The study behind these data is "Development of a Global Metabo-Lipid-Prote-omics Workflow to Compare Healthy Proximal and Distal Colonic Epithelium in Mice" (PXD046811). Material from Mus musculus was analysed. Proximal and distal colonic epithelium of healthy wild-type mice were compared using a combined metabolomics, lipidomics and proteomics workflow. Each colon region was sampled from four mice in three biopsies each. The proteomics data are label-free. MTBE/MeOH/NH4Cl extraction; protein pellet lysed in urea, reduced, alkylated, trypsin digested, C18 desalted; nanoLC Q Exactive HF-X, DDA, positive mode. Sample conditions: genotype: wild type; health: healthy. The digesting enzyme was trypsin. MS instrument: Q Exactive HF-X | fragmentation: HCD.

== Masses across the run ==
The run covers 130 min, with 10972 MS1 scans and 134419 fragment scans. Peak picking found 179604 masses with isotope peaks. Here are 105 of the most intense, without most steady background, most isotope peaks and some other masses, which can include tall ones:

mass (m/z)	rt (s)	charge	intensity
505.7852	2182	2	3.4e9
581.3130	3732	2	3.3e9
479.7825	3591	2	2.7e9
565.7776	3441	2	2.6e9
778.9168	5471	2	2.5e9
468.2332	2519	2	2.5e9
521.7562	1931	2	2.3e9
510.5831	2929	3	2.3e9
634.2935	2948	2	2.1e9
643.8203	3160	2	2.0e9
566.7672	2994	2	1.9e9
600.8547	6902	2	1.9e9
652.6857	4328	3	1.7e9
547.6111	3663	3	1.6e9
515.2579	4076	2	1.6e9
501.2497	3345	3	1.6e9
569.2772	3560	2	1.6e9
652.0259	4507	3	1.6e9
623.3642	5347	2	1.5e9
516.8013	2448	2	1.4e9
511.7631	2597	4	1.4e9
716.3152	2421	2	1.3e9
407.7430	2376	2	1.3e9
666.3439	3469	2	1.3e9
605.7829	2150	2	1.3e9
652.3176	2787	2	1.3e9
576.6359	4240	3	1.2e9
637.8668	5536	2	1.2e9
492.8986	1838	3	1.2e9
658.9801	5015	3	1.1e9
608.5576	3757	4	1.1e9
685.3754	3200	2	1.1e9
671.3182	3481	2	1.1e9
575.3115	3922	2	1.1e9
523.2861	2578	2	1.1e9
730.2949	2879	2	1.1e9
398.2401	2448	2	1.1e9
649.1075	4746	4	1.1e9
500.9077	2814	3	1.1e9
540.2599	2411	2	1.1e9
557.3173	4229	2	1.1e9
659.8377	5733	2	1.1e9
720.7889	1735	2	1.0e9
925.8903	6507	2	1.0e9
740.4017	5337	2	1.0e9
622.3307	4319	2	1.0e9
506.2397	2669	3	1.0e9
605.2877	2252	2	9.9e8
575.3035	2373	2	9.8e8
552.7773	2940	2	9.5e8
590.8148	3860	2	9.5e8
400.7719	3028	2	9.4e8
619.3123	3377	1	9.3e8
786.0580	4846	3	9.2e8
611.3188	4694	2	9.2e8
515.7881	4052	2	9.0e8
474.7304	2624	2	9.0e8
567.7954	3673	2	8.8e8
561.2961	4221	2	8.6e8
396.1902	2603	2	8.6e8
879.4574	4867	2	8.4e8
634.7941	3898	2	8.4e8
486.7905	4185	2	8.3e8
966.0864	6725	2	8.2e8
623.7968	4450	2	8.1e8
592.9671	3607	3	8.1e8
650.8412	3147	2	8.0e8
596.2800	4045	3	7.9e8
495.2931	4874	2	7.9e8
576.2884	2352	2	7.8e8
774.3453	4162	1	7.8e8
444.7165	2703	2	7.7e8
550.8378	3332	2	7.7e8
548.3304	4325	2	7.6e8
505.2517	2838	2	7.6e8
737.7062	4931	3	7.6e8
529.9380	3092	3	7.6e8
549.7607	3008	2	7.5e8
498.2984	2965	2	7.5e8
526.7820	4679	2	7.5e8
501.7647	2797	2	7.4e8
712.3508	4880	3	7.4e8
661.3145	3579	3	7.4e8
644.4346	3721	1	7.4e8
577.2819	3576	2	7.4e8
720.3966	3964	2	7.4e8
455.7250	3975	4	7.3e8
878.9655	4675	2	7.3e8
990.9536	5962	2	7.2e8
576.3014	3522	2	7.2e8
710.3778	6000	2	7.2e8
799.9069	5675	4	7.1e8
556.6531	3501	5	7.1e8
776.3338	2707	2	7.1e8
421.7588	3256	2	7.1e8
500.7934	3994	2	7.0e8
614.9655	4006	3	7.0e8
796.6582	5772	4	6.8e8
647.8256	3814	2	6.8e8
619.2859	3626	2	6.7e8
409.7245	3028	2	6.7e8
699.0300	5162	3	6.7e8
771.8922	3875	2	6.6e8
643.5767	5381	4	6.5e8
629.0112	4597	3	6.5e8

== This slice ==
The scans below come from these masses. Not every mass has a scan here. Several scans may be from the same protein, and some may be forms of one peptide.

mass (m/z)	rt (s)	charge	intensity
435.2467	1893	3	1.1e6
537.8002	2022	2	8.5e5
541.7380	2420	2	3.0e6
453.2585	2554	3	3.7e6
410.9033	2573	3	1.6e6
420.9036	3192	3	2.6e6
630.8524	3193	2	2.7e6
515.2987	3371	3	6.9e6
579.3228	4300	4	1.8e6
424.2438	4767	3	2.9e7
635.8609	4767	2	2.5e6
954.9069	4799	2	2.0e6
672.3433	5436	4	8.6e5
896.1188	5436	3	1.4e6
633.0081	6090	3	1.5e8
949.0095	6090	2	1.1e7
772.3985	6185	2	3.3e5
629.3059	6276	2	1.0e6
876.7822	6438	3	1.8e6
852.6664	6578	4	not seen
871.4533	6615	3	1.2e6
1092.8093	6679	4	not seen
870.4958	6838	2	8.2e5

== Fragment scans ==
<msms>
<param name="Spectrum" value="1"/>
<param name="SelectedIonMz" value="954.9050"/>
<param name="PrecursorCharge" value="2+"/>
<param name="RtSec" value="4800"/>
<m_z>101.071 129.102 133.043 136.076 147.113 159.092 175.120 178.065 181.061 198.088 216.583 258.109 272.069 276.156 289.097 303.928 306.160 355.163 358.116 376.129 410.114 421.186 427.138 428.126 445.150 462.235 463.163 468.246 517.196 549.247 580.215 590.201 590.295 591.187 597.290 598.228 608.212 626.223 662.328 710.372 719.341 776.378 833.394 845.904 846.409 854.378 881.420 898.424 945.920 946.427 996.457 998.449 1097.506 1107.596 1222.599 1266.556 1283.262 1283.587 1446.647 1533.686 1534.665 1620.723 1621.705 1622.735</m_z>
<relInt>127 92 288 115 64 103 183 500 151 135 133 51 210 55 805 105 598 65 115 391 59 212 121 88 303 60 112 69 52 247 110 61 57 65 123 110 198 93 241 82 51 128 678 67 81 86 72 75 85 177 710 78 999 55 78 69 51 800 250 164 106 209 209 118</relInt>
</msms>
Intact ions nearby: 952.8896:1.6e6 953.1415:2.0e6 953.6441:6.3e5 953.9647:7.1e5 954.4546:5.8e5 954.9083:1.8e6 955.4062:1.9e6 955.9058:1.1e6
Best match: C(+57.02)QSSYWTYGNIQDMR
Confidence: 99%
Protein: Laminin subunit alpha-2 (Lama2, Q60675)
Peak assignments:
m/z 1097.506: y9
m/z 289.097: b2
m/z 1283.587: y10
m/z 996.457: y8
m/z 833.394: y7
m/z 306.160: y2
m/z 376.129: b3
m/z 445.150: b4-H2O
m/z 133.043: a1
m/z 1446.647: y11
m/z 549.247: y4
m/z 662.328: y5
m/z 421.186: y3
m/z 272.069: b2-NH3
m/z 1620.723: y13
m/z 608.212: b5-H2O
m/z 175.120: y1
m/z 1533.686: y12
m/z 776.378: y6
m/z 101.071: Q immonium
m/z 136.076: Y immonium
m/z 358.116: b3-H2O
m/z 463.163: b4
m/z 598.228: a5
m/z 159.092: W immonium
m/z 626.223: b5
m/z 1266.556: y10-NH3

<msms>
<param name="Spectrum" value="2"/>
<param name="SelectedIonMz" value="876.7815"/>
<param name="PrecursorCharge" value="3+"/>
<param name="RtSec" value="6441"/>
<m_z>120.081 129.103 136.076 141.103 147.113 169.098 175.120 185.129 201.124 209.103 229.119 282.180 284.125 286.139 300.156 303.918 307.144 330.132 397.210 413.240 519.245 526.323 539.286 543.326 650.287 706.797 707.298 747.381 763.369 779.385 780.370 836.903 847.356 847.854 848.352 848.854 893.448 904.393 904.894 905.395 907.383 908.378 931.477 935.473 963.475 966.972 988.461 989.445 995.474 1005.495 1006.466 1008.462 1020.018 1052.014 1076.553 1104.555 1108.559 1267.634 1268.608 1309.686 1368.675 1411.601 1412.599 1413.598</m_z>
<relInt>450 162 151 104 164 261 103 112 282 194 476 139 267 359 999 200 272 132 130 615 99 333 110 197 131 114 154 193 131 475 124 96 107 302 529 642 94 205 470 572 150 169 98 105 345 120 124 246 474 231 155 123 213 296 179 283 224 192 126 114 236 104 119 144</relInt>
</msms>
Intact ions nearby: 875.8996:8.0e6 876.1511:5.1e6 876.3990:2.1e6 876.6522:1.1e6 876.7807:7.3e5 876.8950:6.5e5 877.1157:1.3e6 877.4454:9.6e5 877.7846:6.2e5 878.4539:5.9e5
Best match: DLAILLGM(+15.99)LDPVEKDANNM(+15.99)PVTAR
Confidence: 90%
Protein: a variant or close relative of Peroxiredoxin-6 (Prdx6, O08709)
Peak assignments:
m/z 300.156: b3
m/z 413.240: b4
m/z 229.119: b2
m/z 779.385: y14++
m/z 995.474: y18++
m/z 963.475: y18-CH4SO++
m/z 526.323: b5
m/z 1052.014: y19++
m/z 201.124: a2
m/z 1108.559: y20++
m/z 1020.018: y19-CH4SO++
m/z 543.326: y5
m/z 1076.553: y20-CH4SO++
m/z 175.120: y1
m/z 836.903: y15++
m/z 893.448: y16++

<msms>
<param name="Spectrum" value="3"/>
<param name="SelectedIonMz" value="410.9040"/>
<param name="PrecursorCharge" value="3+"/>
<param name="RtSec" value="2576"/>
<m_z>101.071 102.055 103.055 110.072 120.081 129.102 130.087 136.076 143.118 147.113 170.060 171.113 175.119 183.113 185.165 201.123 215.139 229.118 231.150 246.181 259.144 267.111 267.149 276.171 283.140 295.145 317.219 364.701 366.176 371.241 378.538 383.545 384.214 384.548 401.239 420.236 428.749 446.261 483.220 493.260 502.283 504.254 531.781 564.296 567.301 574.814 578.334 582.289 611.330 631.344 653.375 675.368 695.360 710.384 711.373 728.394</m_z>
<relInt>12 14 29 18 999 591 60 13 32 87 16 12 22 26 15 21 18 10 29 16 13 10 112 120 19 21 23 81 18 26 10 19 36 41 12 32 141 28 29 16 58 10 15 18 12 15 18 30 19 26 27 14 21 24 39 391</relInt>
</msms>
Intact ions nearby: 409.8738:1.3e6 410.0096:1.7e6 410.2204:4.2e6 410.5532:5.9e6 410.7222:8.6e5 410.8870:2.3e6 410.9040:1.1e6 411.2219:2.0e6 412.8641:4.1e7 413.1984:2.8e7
Best match: LVEHVPGQPVR
Confidence: 50%
Close rivals: something unlisted 50%
Protein: Laminin subunit alpha-2 (Lama2, Q60675), if the peptide is right
Peak assignments:
m/z 653.375: y6
m/z 371.241: y3
m/z 175.119: y1
m/z 578.334: b5
m/z 110.072: H immonium
m/z 185.165: a2
m/z 102.055: E immonium
m/z 101.071: Q immonium

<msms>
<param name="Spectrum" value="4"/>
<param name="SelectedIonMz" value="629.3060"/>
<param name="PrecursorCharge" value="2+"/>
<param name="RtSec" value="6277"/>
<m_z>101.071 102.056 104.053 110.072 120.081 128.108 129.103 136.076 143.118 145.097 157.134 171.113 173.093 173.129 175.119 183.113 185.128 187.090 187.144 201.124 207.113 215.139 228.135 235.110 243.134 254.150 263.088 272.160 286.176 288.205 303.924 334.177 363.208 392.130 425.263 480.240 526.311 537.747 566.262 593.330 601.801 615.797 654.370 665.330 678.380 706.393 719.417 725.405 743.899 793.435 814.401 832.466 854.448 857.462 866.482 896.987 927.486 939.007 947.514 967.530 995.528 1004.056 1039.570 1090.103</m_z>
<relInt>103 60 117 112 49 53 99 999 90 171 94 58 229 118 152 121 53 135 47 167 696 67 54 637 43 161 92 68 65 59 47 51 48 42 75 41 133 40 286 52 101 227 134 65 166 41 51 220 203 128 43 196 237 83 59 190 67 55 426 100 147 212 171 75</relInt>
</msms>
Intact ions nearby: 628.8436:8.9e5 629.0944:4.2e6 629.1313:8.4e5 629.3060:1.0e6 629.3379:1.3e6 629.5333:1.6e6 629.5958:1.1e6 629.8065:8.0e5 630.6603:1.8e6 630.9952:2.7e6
Best match: MMEFLQLMSK
Confidence: 90%
Protein: Ubiquitin-associated protein 1 (Ubap1, Q8BH48)
Peak assignments:
m/z 995.528: y8
m/z 104.053: M immonium
m/z 101.071: Q immonium
m/z 129.103: y1-H2O
m/z 263.088: b2
m/z 102.056: E immonium
m/z 866.482: y7
m/z 719.417: y6
m/z 120.081: F immonium
m/z 392.130: b3

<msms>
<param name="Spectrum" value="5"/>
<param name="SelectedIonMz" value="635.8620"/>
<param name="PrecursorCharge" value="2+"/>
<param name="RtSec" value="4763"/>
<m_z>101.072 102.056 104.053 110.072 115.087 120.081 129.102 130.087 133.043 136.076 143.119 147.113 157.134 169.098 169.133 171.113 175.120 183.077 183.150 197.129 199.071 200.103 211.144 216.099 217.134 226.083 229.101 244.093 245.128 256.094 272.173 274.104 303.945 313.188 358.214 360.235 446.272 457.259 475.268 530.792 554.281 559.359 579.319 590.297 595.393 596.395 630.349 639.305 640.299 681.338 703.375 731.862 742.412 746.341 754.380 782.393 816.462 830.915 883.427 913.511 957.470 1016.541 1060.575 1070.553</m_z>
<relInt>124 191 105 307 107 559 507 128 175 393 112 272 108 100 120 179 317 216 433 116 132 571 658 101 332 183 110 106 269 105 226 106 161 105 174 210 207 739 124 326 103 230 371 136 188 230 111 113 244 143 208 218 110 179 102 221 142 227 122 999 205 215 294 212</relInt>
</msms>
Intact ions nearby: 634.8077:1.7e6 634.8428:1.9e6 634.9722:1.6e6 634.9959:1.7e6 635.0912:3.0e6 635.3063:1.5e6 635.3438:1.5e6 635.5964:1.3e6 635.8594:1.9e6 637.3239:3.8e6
Best match: LPFPIIDDKGR
Confidence: 99%
Protein: Peroxiredoxin-6 (Prdx6, O08709)
Peak assignments:
m/z 913.511: y8
m/z 457.259: y8++
m/z 211.144: b2
m/z 120.081: F immonium
m/z 183.150: a2
m/z 579.319: y10++
m/z 530.792: y9++
m/z 175.120: y1
m/z 1060.575: y9
m/z 360.235: y3
m/z 703.375: y6
m/z 358.214: b3
m/z 816.462: y7
m/z 590.297: y5
m/z 475.268: y4
m/z 554.281: int. PIIDD

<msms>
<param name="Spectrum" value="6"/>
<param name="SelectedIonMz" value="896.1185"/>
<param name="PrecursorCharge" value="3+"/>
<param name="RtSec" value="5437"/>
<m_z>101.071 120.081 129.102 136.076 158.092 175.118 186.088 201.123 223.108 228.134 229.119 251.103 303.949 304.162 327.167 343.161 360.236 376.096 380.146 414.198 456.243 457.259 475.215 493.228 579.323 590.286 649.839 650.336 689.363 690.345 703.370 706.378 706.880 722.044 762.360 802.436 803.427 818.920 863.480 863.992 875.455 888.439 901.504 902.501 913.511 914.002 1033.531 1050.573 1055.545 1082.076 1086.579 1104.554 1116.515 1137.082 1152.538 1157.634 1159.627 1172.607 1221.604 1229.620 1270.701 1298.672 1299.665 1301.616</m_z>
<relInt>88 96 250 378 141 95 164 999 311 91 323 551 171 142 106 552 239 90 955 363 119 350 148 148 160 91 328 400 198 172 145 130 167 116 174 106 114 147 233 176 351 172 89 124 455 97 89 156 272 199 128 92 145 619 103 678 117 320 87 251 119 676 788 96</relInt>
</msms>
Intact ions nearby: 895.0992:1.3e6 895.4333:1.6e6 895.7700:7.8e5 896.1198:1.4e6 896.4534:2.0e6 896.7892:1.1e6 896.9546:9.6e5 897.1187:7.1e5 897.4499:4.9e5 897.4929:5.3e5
Relative to scan 5, this peptide measures about 1415.62 Da heavier. The peaks in common include scan 5's y1, y3, y5, y6, y8, y8++ and y10++.
Best match: DINAYN(-17.03)GETPTEKLPFPIIDDKGR
Confidence: 70%
Close rivals: something unlisted 30%
Protein: Peroxiredoxin-6 (Prdx6, O08709), if the peptide is right
Peak assignments:
m/z 201.123: a2
m/z 1157.634: y10
m/z 1137.082: y20++
m/z 343.161: b3
m/z 913.511: y8
m/z 136.076: Y immonium
m/z 414.198: b4
m/z 457.259: y8++
m/z 229.119: b2
m/z 1172.607: y21++
m/z 1055.545: y19++
m/z 1229.620: y22++
m/z 360.236: y3
m/z 863.480: y15++
m/z 186.088: int. NA
m/z 579.323: y10++
m/z 703.370: y6
m/z 158.092: y1-NH3
m/z 456.243: int. PTEK
m/z 1270.701: y11
m/z 914.002: y16++
m/z 120.081: F immonium
m/z 175.118: y1
m/z 590.286: y5
m/z 228.134: int. IN

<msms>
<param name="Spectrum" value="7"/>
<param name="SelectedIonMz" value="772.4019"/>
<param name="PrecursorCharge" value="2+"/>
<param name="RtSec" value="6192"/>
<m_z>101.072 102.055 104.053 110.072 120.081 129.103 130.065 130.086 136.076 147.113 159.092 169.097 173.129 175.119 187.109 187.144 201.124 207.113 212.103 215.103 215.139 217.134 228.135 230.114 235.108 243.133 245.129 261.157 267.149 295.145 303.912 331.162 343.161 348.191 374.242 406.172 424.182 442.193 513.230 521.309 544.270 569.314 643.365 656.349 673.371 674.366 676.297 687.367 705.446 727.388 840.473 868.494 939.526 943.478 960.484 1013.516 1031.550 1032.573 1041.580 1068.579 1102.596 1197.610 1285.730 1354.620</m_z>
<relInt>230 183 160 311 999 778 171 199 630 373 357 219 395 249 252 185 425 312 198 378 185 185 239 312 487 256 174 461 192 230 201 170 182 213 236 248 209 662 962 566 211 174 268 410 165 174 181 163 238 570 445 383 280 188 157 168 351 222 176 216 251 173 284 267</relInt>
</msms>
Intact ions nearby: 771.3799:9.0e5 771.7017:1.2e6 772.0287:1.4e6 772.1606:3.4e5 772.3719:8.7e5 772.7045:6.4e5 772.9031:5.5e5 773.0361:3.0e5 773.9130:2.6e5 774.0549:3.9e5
Best match: (-17.03)-QTTQAYYAIFLNK
Confidence: 90%
Protein: Laminin subunit alpha-2 (Lama2, Q60675)
Peak assignments:
m/z 120.081: F immonium
m/z 513.230: b5
m/z 129.103: y1-H2O
m/z 442.193: b4
m/z 136.076: Y immonium
m/z 521.309: y4
m/z 261.157: y2
m/z 868.494: y7
m/z 147.113: y1
m/z 1031.550: y8
m/z 1102.596: y9
m/z 374.242: y3
m/z 101.072: Q immonium
m/z 348.191: int. YAI
m/z 424.182: b4-H2O
m/z 130.086: y1-NH3
m/z 676.297: b6
m/z 331.162: int. TTQ

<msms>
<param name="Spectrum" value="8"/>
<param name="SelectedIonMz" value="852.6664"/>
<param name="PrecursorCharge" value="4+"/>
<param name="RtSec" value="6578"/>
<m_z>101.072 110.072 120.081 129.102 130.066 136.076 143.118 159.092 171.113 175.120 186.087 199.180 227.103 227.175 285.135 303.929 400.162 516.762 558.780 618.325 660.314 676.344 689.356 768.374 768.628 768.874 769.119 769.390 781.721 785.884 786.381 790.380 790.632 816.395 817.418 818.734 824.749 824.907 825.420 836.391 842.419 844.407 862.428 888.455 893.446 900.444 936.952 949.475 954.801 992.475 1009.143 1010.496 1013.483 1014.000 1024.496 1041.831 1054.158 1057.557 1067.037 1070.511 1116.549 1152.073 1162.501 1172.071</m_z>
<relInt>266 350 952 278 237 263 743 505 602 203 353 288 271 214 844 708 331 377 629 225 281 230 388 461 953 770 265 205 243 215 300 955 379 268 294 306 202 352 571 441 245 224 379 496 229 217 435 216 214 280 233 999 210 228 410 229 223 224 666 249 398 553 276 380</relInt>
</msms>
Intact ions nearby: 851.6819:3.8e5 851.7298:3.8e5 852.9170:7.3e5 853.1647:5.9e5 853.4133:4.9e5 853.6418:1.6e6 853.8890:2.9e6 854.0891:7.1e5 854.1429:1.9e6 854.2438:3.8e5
Best match: FHDFLGDSWGILFSHPRDFTPVC(+57.02)TTELGR
Confidence: 90%
Protein: Peroxiredoxin-6 (Prdx6, O08709)
Peak assignments:
m/z 1010.496: y17++
m/z 120.081: F immonium
m/z 285.135: b2
m/z 768.874: b13++ iso1
m/z 1067.037: y18++
m/z 558.780: y10-NH3++
m/z 1152.073: y20++
m/z 159.092: W immonium
m/z 768.374: b13++
m/z 836.391: y7
m/z 936.952: y16++
m/z 1116.549: y10-NH3
m/z 516.762: y9++
m/z 824.907: y14++
m/z 110.072: H immonium
m/z 400.162: b3
m/z 660.314: b5
m/z 1162.501: b10
m/z 816.395: y14-NH3++
m/z 1041.831: y27+++
m/z 893.446: y15++
m/z 175.120: y1

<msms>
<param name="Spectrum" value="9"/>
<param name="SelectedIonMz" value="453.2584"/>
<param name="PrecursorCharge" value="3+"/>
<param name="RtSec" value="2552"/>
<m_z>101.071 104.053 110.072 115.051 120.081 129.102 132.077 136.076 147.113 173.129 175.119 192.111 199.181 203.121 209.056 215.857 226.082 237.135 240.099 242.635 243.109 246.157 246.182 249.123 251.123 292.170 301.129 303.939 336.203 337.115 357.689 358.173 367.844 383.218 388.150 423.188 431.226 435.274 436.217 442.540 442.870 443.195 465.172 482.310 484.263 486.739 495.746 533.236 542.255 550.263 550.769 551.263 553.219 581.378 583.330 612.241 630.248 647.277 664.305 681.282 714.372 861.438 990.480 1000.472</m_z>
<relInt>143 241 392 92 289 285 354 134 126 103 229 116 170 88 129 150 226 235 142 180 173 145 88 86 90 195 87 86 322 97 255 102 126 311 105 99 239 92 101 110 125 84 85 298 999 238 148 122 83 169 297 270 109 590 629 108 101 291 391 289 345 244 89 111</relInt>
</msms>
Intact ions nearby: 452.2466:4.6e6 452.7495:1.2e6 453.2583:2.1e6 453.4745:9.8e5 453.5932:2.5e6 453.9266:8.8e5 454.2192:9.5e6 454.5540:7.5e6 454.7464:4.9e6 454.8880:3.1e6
Best match: KGSYNNIVVHVK
Confidence: 99%
Protein: Laminin subunit alpha-2 (Lama2, Q60675)
Peak assignments:
m/z 581.378: y5
m/z 110.072: H immonium
m/z 664.305: b6
m/z 336.203: int. VVH
m/z 482.310: y4
m/z 647.277: b6-NH3
m/z 129.102: y1-H2O
m/z 550.263: b5
m/z 136.076: Y immonium
m/z 147.113: y1
m/z 533.236: b5-NH3
m/z 436.217: b4
m/z 435.274: int. VVHV
m/z 246.182: y2

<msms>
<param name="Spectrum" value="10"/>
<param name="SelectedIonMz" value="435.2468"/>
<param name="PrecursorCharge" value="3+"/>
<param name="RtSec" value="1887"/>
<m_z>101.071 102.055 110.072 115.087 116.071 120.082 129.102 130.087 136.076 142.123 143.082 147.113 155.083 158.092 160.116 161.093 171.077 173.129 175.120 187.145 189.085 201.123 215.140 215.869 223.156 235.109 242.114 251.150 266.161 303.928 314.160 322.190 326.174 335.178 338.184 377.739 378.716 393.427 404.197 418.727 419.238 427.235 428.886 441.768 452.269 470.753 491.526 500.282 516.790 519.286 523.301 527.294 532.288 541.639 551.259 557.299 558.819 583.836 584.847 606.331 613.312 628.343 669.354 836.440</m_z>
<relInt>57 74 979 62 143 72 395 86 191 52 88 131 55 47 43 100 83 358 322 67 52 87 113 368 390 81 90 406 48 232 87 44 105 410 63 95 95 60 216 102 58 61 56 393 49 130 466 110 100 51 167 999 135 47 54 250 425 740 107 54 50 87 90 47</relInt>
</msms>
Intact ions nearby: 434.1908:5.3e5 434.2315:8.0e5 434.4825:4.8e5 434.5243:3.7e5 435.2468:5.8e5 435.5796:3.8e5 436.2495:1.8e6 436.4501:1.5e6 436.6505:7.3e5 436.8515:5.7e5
Best match: HLLSPQRAPER
Confidence: 99%
Protein: Laminin subunit alpha-2 (Lama2, Q60675)
Peak assignments:
m/z 527.294: y9++
m/z 110.072: H immonium
m/z 583.836: y10++
m/z 251.150: b2
m/z 223.156: a2
m/z 175.120: y1
m/z 470.753: y8++
m/z 418.727: y7-NH3++
m/z 628.343: y5
m/z 102.055: E immonium
m/z 427.235: y7++
m/z 101.071: Q immonium
m/z 452.269: b8++
m/z 836.440: y7-NH3
m/z 158.092: y1-NH3

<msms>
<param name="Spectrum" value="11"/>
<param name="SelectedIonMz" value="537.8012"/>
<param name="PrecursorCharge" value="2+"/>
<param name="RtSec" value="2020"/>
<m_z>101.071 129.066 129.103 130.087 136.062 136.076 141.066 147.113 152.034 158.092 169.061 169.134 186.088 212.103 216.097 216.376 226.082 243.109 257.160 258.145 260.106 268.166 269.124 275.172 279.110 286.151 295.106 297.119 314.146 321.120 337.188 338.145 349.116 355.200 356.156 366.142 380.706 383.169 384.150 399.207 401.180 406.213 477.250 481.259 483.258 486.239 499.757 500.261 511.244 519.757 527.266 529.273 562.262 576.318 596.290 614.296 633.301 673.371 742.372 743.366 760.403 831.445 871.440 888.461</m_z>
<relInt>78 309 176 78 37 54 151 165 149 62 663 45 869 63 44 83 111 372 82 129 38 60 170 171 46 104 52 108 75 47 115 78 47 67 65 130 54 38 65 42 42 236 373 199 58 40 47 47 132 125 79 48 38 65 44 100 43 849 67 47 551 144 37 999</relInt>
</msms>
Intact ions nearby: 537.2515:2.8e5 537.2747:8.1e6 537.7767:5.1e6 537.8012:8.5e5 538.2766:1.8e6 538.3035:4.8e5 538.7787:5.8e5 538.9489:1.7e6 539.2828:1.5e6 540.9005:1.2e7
Best match: LPQQFEGKK
Confidence: 90%
Protein: Laminin subunit alpha-2 (Lama2, Q60675)
Peak assignments:
m/z 481.259: y8++
m/z 129.103: y1-H2O
m/z 147.113: y1
m/z 130.087: y1-NH3
m/z 101.071: Q immonium
m/z 743.366: b6

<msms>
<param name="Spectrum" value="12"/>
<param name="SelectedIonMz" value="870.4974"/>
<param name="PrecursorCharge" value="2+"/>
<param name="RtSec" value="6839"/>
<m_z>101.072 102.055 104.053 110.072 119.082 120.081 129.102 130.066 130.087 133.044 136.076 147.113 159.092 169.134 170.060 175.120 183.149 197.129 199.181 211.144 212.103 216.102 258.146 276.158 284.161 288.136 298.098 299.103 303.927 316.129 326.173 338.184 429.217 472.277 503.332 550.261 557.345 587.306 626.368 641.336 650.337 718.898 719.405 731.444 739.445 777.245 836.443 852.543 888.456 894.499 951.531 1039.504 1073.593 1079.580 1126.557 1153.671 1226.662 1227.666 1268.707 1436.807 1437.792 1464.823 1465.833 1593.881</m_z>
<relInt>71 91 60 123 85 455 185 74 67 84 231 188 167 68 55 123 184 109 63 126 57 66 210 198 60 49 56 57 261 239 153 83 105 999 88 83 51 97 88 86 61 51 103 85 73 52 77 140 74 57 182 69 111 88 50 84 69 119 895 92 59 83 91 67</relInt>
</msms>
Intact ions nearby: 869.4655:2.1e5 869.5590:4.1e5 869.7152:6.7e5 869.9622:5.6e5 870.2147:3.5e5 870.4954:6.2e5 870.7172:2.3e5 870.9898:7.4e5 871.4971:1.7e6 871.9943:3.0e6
Best match: GRDLAILLGMLDPVEK
Confidence: 90%
Protein: Peroxiredoxin-6 (Prdx6, O08709)
Peak assignments:
m/z 472.277: y4
m/z 1268.707: b12
m/z 258.146: y2-H2O
m/z 276.158: y2
m/z 147.113: y1
m/z 129.102: y1-H2O
m/z 326.173: int. LDP
m/z 852.543: b8
m/z 587.306: y5
m/z 1465.833: b14 iso1
m/z 102.055: E immonium
m/z 626.368: b6
m/z 1153.671: b11
m/z 1464.823: b14
m/z 888.456: y8
m/z 739.445: b7
m/z 1593.881: b15
m/z 130.087: y1-NH3
m/z 104.053: M immonium

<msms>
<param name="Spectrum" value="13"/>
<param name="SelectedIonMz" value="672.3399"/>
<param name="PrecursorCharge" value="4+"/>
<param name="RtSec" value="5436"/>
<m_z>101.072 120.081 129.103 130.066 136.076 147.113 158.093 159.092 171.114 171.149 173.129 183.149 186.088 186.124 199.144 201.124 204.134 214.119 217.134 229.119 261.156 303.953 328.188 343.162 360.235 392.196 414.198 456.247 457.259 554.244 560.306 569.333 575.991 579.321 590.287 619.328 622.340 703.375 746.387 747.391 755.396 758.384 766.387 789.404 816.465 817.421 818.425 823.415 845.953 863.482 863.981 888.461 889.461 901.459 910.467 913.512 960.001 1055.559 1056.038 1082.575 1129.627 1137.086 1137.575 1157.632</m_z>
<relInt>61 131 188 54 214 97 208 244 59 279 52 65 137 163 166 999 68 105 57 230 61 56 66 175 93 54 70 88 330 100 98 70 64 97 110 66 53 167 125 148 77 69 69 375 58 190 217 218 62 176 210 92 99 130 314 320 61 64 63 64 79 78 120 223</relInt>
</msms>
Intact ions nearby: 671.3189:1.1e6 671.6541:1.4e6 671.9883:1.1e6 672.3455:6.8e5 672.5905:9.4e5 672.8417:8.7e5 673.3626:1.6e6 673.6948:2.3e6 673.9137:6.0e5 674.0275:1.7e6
Relative to scan 5, the neutral mass is about 1415.62 Da heavier. Shared peaks include that scan's y3, y5, y6, y7, y8, y8++ and y10++.
Best match: DINAYN(-17.03)GETPTEKLPFPIIDDKGR
Confidence: 70%
Close rivals: something unlisted 30%
Protein: Peroxiredoxin-6 (Prdx6, O08709), if the peptide is right
Peak assignments:
m/z 201.124: a2
m/z 457.259: y8++
m/z 913.512: y8
m/z 159.092: y4+++
m/z 229.119: b2
m/z 1157.632: y10
m/z 136.076: Y immonium
m/z 863.981: y15++ iso1
m/z 158.093: y1-NH3
m/z 863.482: y15++
m/z 343.162: b3
m/z 703.375: y6
m/z 186.124: int. KG
m/z 186.088: int. NA
m/z 120.081: F immonium
m/z 590.287: y5
m/z 579.321: y10++
m/z 360.235: y3
m/z 456.247: int. PTEK
m/z 1137.086: y20++
m/z 569.333: int. PTEKL
m/z 414.198: b4
m/z 758.384: y20+++
m/z 575.991: y15+++
m/z 816.465: y7

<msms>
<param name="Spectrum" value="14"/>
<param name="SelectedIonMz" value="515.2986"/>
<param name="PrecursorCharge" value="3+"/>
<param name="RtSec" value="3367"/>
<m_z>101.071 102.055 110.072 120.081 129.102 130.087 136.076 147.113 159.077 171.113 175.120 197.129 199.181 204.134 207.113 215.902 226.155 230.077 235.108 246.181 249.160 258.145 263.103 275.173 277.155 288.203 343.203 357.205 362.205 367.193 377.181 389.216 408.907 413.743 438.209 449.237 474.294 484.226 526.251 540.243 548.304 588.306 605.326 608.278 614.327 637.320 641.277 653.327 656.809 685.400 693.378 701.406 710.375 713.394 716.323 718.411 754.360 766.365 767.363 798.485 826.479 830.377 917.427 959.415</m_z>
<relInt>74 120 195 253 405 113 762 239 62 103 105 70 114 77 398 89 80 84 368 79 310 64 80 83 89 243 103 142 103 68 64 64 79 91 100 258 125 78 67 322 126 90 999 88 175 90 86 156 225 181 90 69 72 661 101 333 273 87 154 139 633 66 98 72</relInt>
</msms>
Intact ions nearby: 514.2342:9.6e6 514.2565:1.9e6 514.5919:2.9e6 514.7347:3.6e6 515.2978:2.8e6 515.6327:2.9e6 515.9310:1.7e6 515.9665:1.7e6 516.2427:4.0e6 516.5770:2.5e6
Best match: TTRPTGVLLGVSSQK
Confidence: 99%
Protein: Laminin subunit alpha-2 (Lama2, Q60675)
Peak assignments:
m/z 605.326: y6
m/z 713.394: b7
m/z 826.479: b8
m/z 129.102: y1-H2O
m/z 718.411: y7
m/z 449.237: y4
m/z 147.113: y1
m/z 685.400: a7
m/z 614.327: b6
m/z 357.205: b7++
m/z 798.485: a8
m/z 548.304: y5
m/z 130.087: y1-NH3
m/z 362.205: y3
m/z 413.743: b8++
m/z 275.173: y2
m/z 101.071: Q immonium
m/z 258.145: y2-NH3
Looks chimeric with: KPYPDDENLVEVK, 3+, precursor 515.93. Ions: b2 226.155, y2 246.181, b3 389.216, y4 474.294, b6 716.323, b8 959.415

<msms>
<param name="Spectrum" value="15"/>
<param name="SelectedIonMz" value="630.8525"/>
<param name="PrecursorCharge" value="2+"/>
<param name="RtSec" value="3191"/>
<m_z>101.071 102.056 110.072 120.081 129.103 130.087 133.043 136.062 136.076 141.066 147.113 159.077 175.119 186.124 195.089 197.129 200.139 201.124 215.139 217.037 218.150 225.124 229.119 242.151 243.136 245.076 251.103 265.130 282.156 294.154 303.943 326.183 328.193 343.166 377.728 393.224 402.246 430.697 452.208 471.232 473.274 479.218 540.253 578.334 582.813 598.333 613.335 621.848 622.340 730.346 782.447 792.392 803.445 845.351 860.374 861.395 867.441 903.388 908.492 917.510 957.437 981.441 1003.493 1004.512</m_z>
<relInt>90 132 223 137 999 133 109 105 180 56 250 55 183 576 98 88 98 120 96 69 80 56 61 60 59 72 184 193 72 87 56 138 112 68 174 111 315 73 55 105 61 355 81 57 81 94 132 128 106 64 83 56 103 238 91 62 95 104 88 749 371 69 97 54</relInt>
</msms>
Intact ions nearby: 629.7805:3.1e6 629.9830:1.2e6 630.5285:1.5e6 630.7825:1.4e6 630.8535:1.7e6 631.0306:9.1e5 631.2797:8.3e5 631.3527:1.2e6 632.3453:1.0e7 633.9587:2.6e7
Best match: GTGKPLEVNFAK
Confidence: 99%
Protein: Laminin subunit alpha-2 (Lama2, Q60675)
Peak assignments:
m/z 129.103: y1-H2O
m/z 917.510: y8
m/z 147.113: y1
m/z 326.183: b4-H2O
m/z 120.081: F immonium
m/z 130.087: y1-NH3
m/z 102.056: E immonium
m/z 621.848: precursor-H2O++
m/z 201.124: y2-NH3
m/z 622.340: precursor-NH3++
m/z 803.445: y7-NH3
m/z 200.139: y2-H2O
m/z 782.447: b8
m/z 218.150: y2
m/z 578.334: y5
m/z 141.066: b2-H2O
m/z 159.077: b2

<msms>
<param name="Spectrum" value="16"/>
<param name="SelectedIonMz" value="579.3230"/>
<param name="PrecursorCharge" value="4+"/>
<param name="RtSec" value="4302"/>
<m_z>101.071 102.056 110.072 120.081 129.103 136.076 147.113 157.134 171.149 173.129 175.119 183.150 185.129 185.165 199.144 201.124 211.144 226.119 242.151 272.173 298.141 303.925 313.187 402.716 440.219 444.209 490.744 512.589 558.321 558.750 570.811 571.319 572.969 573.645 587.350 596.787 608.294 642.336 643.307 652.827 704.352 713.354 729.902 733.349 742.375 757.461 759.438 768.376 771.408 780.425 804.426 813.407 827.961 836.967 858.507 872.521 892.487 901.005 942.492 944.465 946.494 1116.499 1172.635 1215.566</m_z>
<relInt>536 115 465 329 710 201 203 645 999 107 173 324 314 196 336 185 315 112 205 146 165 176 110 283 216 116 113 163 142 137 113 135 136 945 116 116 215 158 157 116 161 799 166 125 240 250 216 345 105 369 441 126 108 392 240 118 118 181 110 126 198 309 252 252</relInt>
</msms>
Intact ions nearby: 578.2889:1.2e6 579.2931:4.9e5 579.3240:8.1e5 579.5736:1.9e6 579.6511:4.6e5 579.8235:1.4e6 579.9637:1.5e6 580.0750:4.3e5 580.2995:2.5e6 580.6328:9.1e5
Best match: VVDSLQLTGTKPVATPVDW(+31.99)KK
Confidence: 35%
Close rivals: something unlisted 65%
Protein: Peroxiredoxin-6 (Prdx6, O08709), if the peptide is right
Peak assignments:
m/z 171.149: a2
m/z 129.103: y1-H2O
m/z 101.071: Q immonium
m/z 804.426: y6
m/z 836.967: y15++
m/z 780.425: y14++
m/z 199.144: b2
m/z 402.716: y6++
m/z 1172.635: y10
m/z 147.113: y1
m/z 901.005: y16++
m/z 729.902: y13++
m/z 892.487: y16-NH3++
m/z 444.209: int. DSLQ
m/z 827.961: y15-H2O++

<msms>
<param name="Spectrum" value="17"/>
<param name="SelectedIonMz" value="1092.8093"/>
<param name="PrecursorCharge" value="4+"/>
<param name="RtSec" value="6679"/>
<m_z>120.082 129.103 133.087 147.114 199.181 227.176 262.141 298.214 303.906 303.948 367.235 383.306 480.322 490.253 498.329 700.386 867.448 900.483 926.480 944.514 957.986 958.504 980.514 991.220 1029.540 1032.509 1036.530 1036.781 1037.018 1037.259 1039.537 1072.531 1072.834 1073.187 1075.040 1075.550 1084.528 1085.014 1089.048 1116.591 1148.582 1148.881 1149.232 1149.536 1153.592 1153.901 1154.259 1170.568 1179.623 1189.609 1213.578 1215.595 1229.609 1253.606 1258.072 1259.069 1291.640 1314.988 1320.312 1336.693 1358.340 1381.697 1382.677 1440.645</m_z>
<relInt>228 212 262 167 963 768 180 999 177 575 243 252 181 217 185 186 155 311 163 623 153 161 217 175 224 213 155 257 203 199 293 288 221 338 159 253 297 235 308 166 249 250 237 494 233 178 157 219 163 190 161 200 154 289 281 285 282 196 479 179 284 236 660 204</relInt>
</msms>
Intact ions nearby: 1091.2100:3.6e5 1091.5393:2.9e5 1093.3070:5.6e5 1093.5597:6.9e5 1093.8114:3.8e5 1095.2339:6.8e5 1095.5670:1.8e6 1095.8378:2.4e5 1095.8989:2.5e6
Best match: LIALSIDSVEDHLAWSKDINAYNGETPTEKLPFPIIDDK
Confidence: 60%
Close rivals: something unlisted 40%
Protein: Peroxiredoxin-6 (Prdx6, O08709), if the peptide is right
Peak assignments:
m/z 298.214: b3
m/z 199.181: a2
m/z 227.176: b2
m/z 944.514: y8
m/z 900.483: y16++
m/z 120.082: F immonium
m/z 490.253: y4
m/z 129.103: y1-H2O
m/z 700.386: y6
m/z 498.329: b5
m/z 480.322: b5-H2O
m/z 262.141: y2
m/z 147.114: y1

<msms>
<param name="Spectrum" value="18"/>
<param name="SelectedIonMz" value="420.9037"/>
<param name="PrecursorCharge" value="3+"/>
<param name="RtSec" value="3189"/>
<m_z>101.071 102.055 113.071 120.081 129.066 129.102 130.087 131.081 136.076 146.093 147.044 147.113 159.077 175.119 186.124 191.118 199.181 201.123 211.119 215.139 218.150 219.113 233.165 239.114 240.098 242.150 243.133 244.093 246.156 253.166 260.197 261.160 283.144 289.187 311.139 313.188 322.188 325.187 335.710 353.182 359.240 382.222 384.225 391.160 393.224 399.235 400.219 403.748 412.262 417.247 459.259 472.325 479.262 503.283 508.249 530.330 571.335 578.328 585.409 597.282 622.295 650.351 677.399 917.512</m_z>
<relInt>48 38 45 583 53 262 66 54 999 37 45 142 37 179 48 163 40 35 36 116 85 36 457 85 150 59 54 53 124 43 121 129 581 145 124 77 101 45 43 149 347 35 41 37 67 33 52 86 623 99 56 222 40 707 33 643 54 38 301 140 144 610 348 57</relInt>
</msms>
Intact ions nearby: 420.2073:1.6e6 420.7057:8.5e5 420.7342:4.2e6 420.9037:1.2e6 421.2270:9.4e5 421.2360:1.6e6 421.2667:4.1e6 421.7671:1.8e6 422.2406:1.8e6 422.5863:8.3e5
The same neutral mass as scan 15, in a different charge state and at about the same time. The peaks in common include that scan's b2, y1, y2, y5 and y8.
Best match: GTGKPLEVNFAK
Confidence: 90%
Protein: Laminin subunit alpha-2 (Lama2, Q60675)
Peak assignments:
m/z 120.081: F immonium
m/z 129.102: y1-H2O
m/z 147.113: y1
m/z 218.150: y2
m/z 130.087: y1-NH3
m/z 917.512: y8
m/z 459.259: y8++
m/z 131.081: a2
m/z 479.262: y4
m/z 578.328: y5
m/z 102.055: E immonium
m/z 159.077: b2
m/z 201.123: y2-NH3
Looks chimeric with: YFLQAAK, 2+, precursor 420.74. Ions: y3 289.187, b2 311.139, y4 417.247, y5 530.330, y6 677.399

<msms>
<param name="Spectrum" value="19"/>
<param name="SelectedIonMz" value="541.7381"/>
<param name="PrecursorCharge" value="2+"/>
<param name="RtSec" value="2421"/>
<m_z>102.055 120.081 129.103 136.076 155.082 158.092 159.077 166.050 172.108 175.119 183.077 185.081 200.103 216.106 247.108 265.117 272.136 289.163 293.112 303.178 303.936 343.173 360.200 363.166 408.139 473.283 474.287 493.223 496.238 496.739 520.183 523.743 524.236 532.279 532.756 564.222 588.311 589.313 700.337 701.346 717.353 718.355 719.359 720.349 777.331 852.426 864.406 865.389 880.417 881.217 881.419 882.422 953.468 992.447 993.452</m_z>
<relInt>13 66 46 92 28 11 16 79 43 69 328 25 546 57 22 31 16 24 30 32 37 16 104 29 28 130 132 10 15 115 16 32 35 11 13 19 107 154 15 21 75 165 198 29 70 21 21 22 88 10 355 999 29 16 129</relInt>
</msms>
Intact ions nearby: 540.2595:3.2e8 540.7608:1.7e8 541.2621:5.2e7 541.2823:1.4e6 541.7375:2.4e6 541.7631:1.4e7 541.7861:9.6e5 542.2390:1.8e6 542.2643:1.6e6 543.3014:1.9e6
Best match: TGFGGVNC(+57.02)DR
Confidence: 90%
Protein: Laminin subunit alpha-2 (Lama2, Q60675)
Peak assignments:
m/z 777.331: y7
m/z 175.119: y1
m/z 120.081: F immonium
m/z 363.166: b4
m/z 564.222: y4
m/z 159.077: b2
m/z 272.136: y2-H2O
m/z 158.092: y1-NH3
Looks chimeric with: AQYEDIANR, 2+, precursor 540.26. Ions: b2 200.103, y2 289.163, y3 360.200, y4 473.283, y5 588.311, y6 717.353, y7 880.417

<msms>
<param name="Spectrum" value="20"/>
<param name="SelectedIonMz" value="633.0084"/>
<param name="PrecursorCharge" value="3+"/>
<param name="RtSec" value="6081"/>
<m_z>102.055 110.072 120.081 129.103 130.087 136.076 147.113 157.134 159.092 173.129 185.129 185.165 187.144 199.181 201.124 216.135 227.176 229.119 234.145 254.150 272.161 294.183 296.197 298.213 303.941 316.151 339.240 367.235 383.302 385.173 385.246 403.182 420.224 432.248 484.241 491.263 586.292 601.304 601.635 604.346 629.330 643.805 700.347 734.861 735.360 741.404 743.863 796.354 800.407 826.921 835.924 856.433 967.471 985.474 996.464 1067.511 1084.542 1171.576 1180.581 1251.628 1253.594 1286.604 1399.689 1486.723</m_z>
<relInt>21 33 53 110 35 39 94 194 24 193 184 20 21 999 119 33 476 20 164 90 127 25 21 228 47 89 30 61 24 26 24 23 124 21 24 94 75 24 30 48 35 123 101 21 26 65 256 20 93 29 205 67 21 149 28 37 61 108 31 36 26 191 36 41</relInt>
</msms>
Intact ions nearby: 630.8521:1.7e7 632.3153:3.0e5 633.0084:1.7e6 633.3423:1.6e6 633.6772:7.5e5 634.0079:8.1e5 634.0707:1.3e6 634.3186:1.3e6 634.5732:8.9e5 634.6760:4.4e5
Best match: LIALSIDSVEDHLAWSK
Confidence: 99%
Protein: Peroxiredoxin-6 (Prdx6, O08709)
Peak assignments:
m/z 199.181: a2
m/z 227.176: b2
m/z 743.863: y13++
m/z 298.213: b3
m/z 835.924: y15++
m/z 157.134: int. IA-CO
m/z 173.129: int. LS-CO
m/z 1286.604: y11
m/z 185.129: int. IA
m/z 234.145: y2
m/z 985.474: y8
m/z 272.161: int. ALS
m/z 420.224: y3
m/z 643.805: y11++
m/z 201.124: int. LS
m/z 129.103: y1-H2O
m/z 1171.576: y10
m/z 700.347: y12++
m/z 491.263: y4
m/z 147.113: y1
m/z 800.407: y14++
m/z 254.150: int. ALS-H2O
m/z 316.151: int. SID
m/z 586.292: y10++
m/z 856.433: y7
m/z 741.404: y6
m/z 1084.542: y9
m/z 604.346: y5
m/z 1486.723: y13
m/z 1067.511: y9-NH3
m/z 1399.689: y12
m/z 130.087: y1-NH3
m/z 110.072: H immonium
m/z 216.135: y2-H2O
m/z 826.921: y15-H2O++
m/z 735.360: y13-H2O++ iso1
m/z 484.241: y8-H2O++
m/z 159.092: W immonium
m/z 385.246: int. IALS
m/z 403.182: int. SIDS
m/z 102.055: E immonium
m/z 734.861: y13-H2O++
m/z 967.471: y8-H2O
m/z 229.119: int. ID

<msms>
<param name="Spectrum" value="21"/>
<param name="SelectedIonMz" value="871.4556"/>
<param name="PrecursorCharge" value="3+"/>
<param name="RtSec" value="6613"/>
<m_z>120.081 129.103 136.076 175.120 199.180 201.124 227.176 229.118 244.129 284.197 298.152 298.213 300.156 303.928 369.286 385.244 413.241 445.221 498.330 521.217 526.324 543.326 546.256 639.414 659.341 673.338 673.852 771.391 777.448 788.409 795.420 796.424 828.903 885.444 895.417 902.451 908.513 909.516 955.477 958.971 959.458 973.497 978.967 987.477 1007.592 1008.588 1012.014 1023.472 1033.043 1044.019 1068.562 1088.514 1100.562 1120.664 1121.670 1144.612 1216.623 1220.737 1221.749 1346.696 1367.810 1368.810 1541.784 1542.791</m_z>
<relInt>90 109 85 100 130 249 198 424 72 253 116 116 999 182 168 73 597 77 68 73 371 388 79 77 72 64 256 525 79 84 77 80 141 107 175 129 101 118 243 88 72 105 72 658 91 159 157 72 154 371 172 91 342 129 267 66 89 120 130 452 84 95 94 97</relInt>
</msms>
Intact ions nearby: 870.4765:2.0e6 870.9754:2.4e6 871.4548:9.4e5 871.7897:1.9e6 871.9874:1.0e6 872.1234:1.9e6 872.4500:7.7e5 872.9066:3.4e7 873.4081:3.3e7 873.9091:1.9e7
Relative to scan 2, this peptide measures about 15.98 Da lighter. The peaks in common include that scan's b2, b3, b4, b5, y1 and y5. Shifted by that mass, divided by the ion's charge: scan 2's y14++ to 771.391, y15++ to 828.903, y16++ to 885.444, y18++ to 987.477, y19++ to 1044.019.
Best match: DLAILLGM(+15.99)LDPVEKDANNMPVTAR
Confidence: 99%
Protein: a variant or close relative of Peroxiredoxin-6 (Prdx6, O08709)
Peak assignments:
m/z 300.156: b3
m/z 987.477: y18++
m/z 413.241: b4
m/z 771.391: y14++
m/z 229.118: b2
m/z 543.326: y5
m/z 1044.019: y19++
m/z 526.324: b5
m/z 1100.562: y20++
m/z 284.197: int. LLG
m/z 201.124: a2
m/z 955.477: y9-H2O
m/z 227.176: int. IL
m/z 1068.562: y20-CH4SO++
m/z 1012.014: y19-CH4SO++
m/z 828.903: y15++
m/z 199.180: int. IL-CO
m/z 902.451: y8
m/z 298.213: int. LAI
m/z 885.444: y16++
m/z 973.497: y9
m/z 175.120: y1
m/z 1542.791: y14 iso1
m/z 1541.784: y14
m/z 1088.514: y10
m/z 1216.623: y11
m/z 958.971: y17++
m/z 788.409: y7
m/z 795.420: y22+++
m/z 639.414: b6
m/z 385.244: a4
m/z 244.129: int. KD
m/z 978.967: y18-NH3++
m/z 498.330: a5
m/z 673.338: y12++

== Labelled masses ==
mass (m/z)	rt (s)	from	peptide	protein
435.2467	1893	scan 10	HLLSPQRAPER	Lama2
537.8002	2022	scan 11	LPQQFEGKK	Lama2
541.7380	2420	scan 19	TGFGGVNC(+57.02)DR	Lama2
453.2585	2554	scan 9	KGSYNNIVVHVK	Lama2
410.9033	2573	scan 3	LVEHVPGQPVR (only a guess)	Lama2, if the peptide is right
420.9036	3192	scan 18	GTGKPLEVNFAK	Lama2
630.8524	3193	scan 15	GTGKPLEVNFAK	Lama2
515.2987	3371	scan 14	TTRPTGVLLGVSSQK	Lama2
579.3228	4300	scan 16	VVDSLQLTGTKPVATPVDW(+31.99)KK (only a guess)	Prdx6, if the peptide is right
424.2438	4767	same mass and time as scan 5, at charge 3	LPFPIIDDKGR	Prdx6
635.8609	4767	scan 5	LPFPIIDDKGR	Prdx6
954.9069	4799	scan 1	C(+57.02)QSSYWTYGNIQDMR	Lama2
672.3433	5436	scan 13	DINAYN(-17.03)GETPTEKLPFPIIDDKGR (uncertain)	Prdx6, if the peptide is right
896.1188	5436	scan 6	DINAYN(-17.03)GETPTEKLPFPIIDDKGR (uncertain)	Prdx6, if the peptide is right
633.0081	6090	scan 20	LIALSIDSVEDHLAWSK	Prdx6
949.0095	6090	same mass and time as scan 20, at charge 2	LIALSIDSVEDHLAWSK	Prdx6
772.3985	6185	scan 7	(-17.03)-QTTQAYYAIFLNK	Lama2
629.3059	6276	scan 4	MMEFLQLMSK	Ubap1
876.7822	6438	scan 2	DLAILLGM(+15.99)LDPVEKDANNM(+15.99)PVTAR	a variant or close relative of Prdx6
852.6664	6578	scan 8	FHDFLGDSWGILFSHPRDFTPVC(+57.02)TTELGR	Prdx6
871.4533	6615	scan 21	DLAILLGM(+15.99)LDPVEKDANNMPVTAR	a variant or close relative of Prdx6
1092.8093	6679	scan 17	LIALSIDSVEDHLAWSKDINAYNGETPTEKLPFPIIDDK (uncertain)	Prdx6, if the peptide is right
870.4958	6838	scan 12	GRDLAILLGMLDPVEK	Prdx6

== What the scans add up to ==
- Scans 1, 7, 9, 10, 11, 14, 15, 18 and 19: 8 peptides of Laminin subunit alpha-2 (Lama2, Q60675). These scans cover residues 442-451, 523-537, 1233-1241, 1617-1627, 2160-2171, 2576-2588, 2966-2980 and 3092-3103 of its 3118 residues. Scan 3 may belong here too.
- Scans 2, 5, 8, 12, 20 and 21: 5 peptides of Peroxiredoxin-6 (Prdx6, O08709) or of its close relatives. Scans 6, 13, 16 and 17 may belong here too.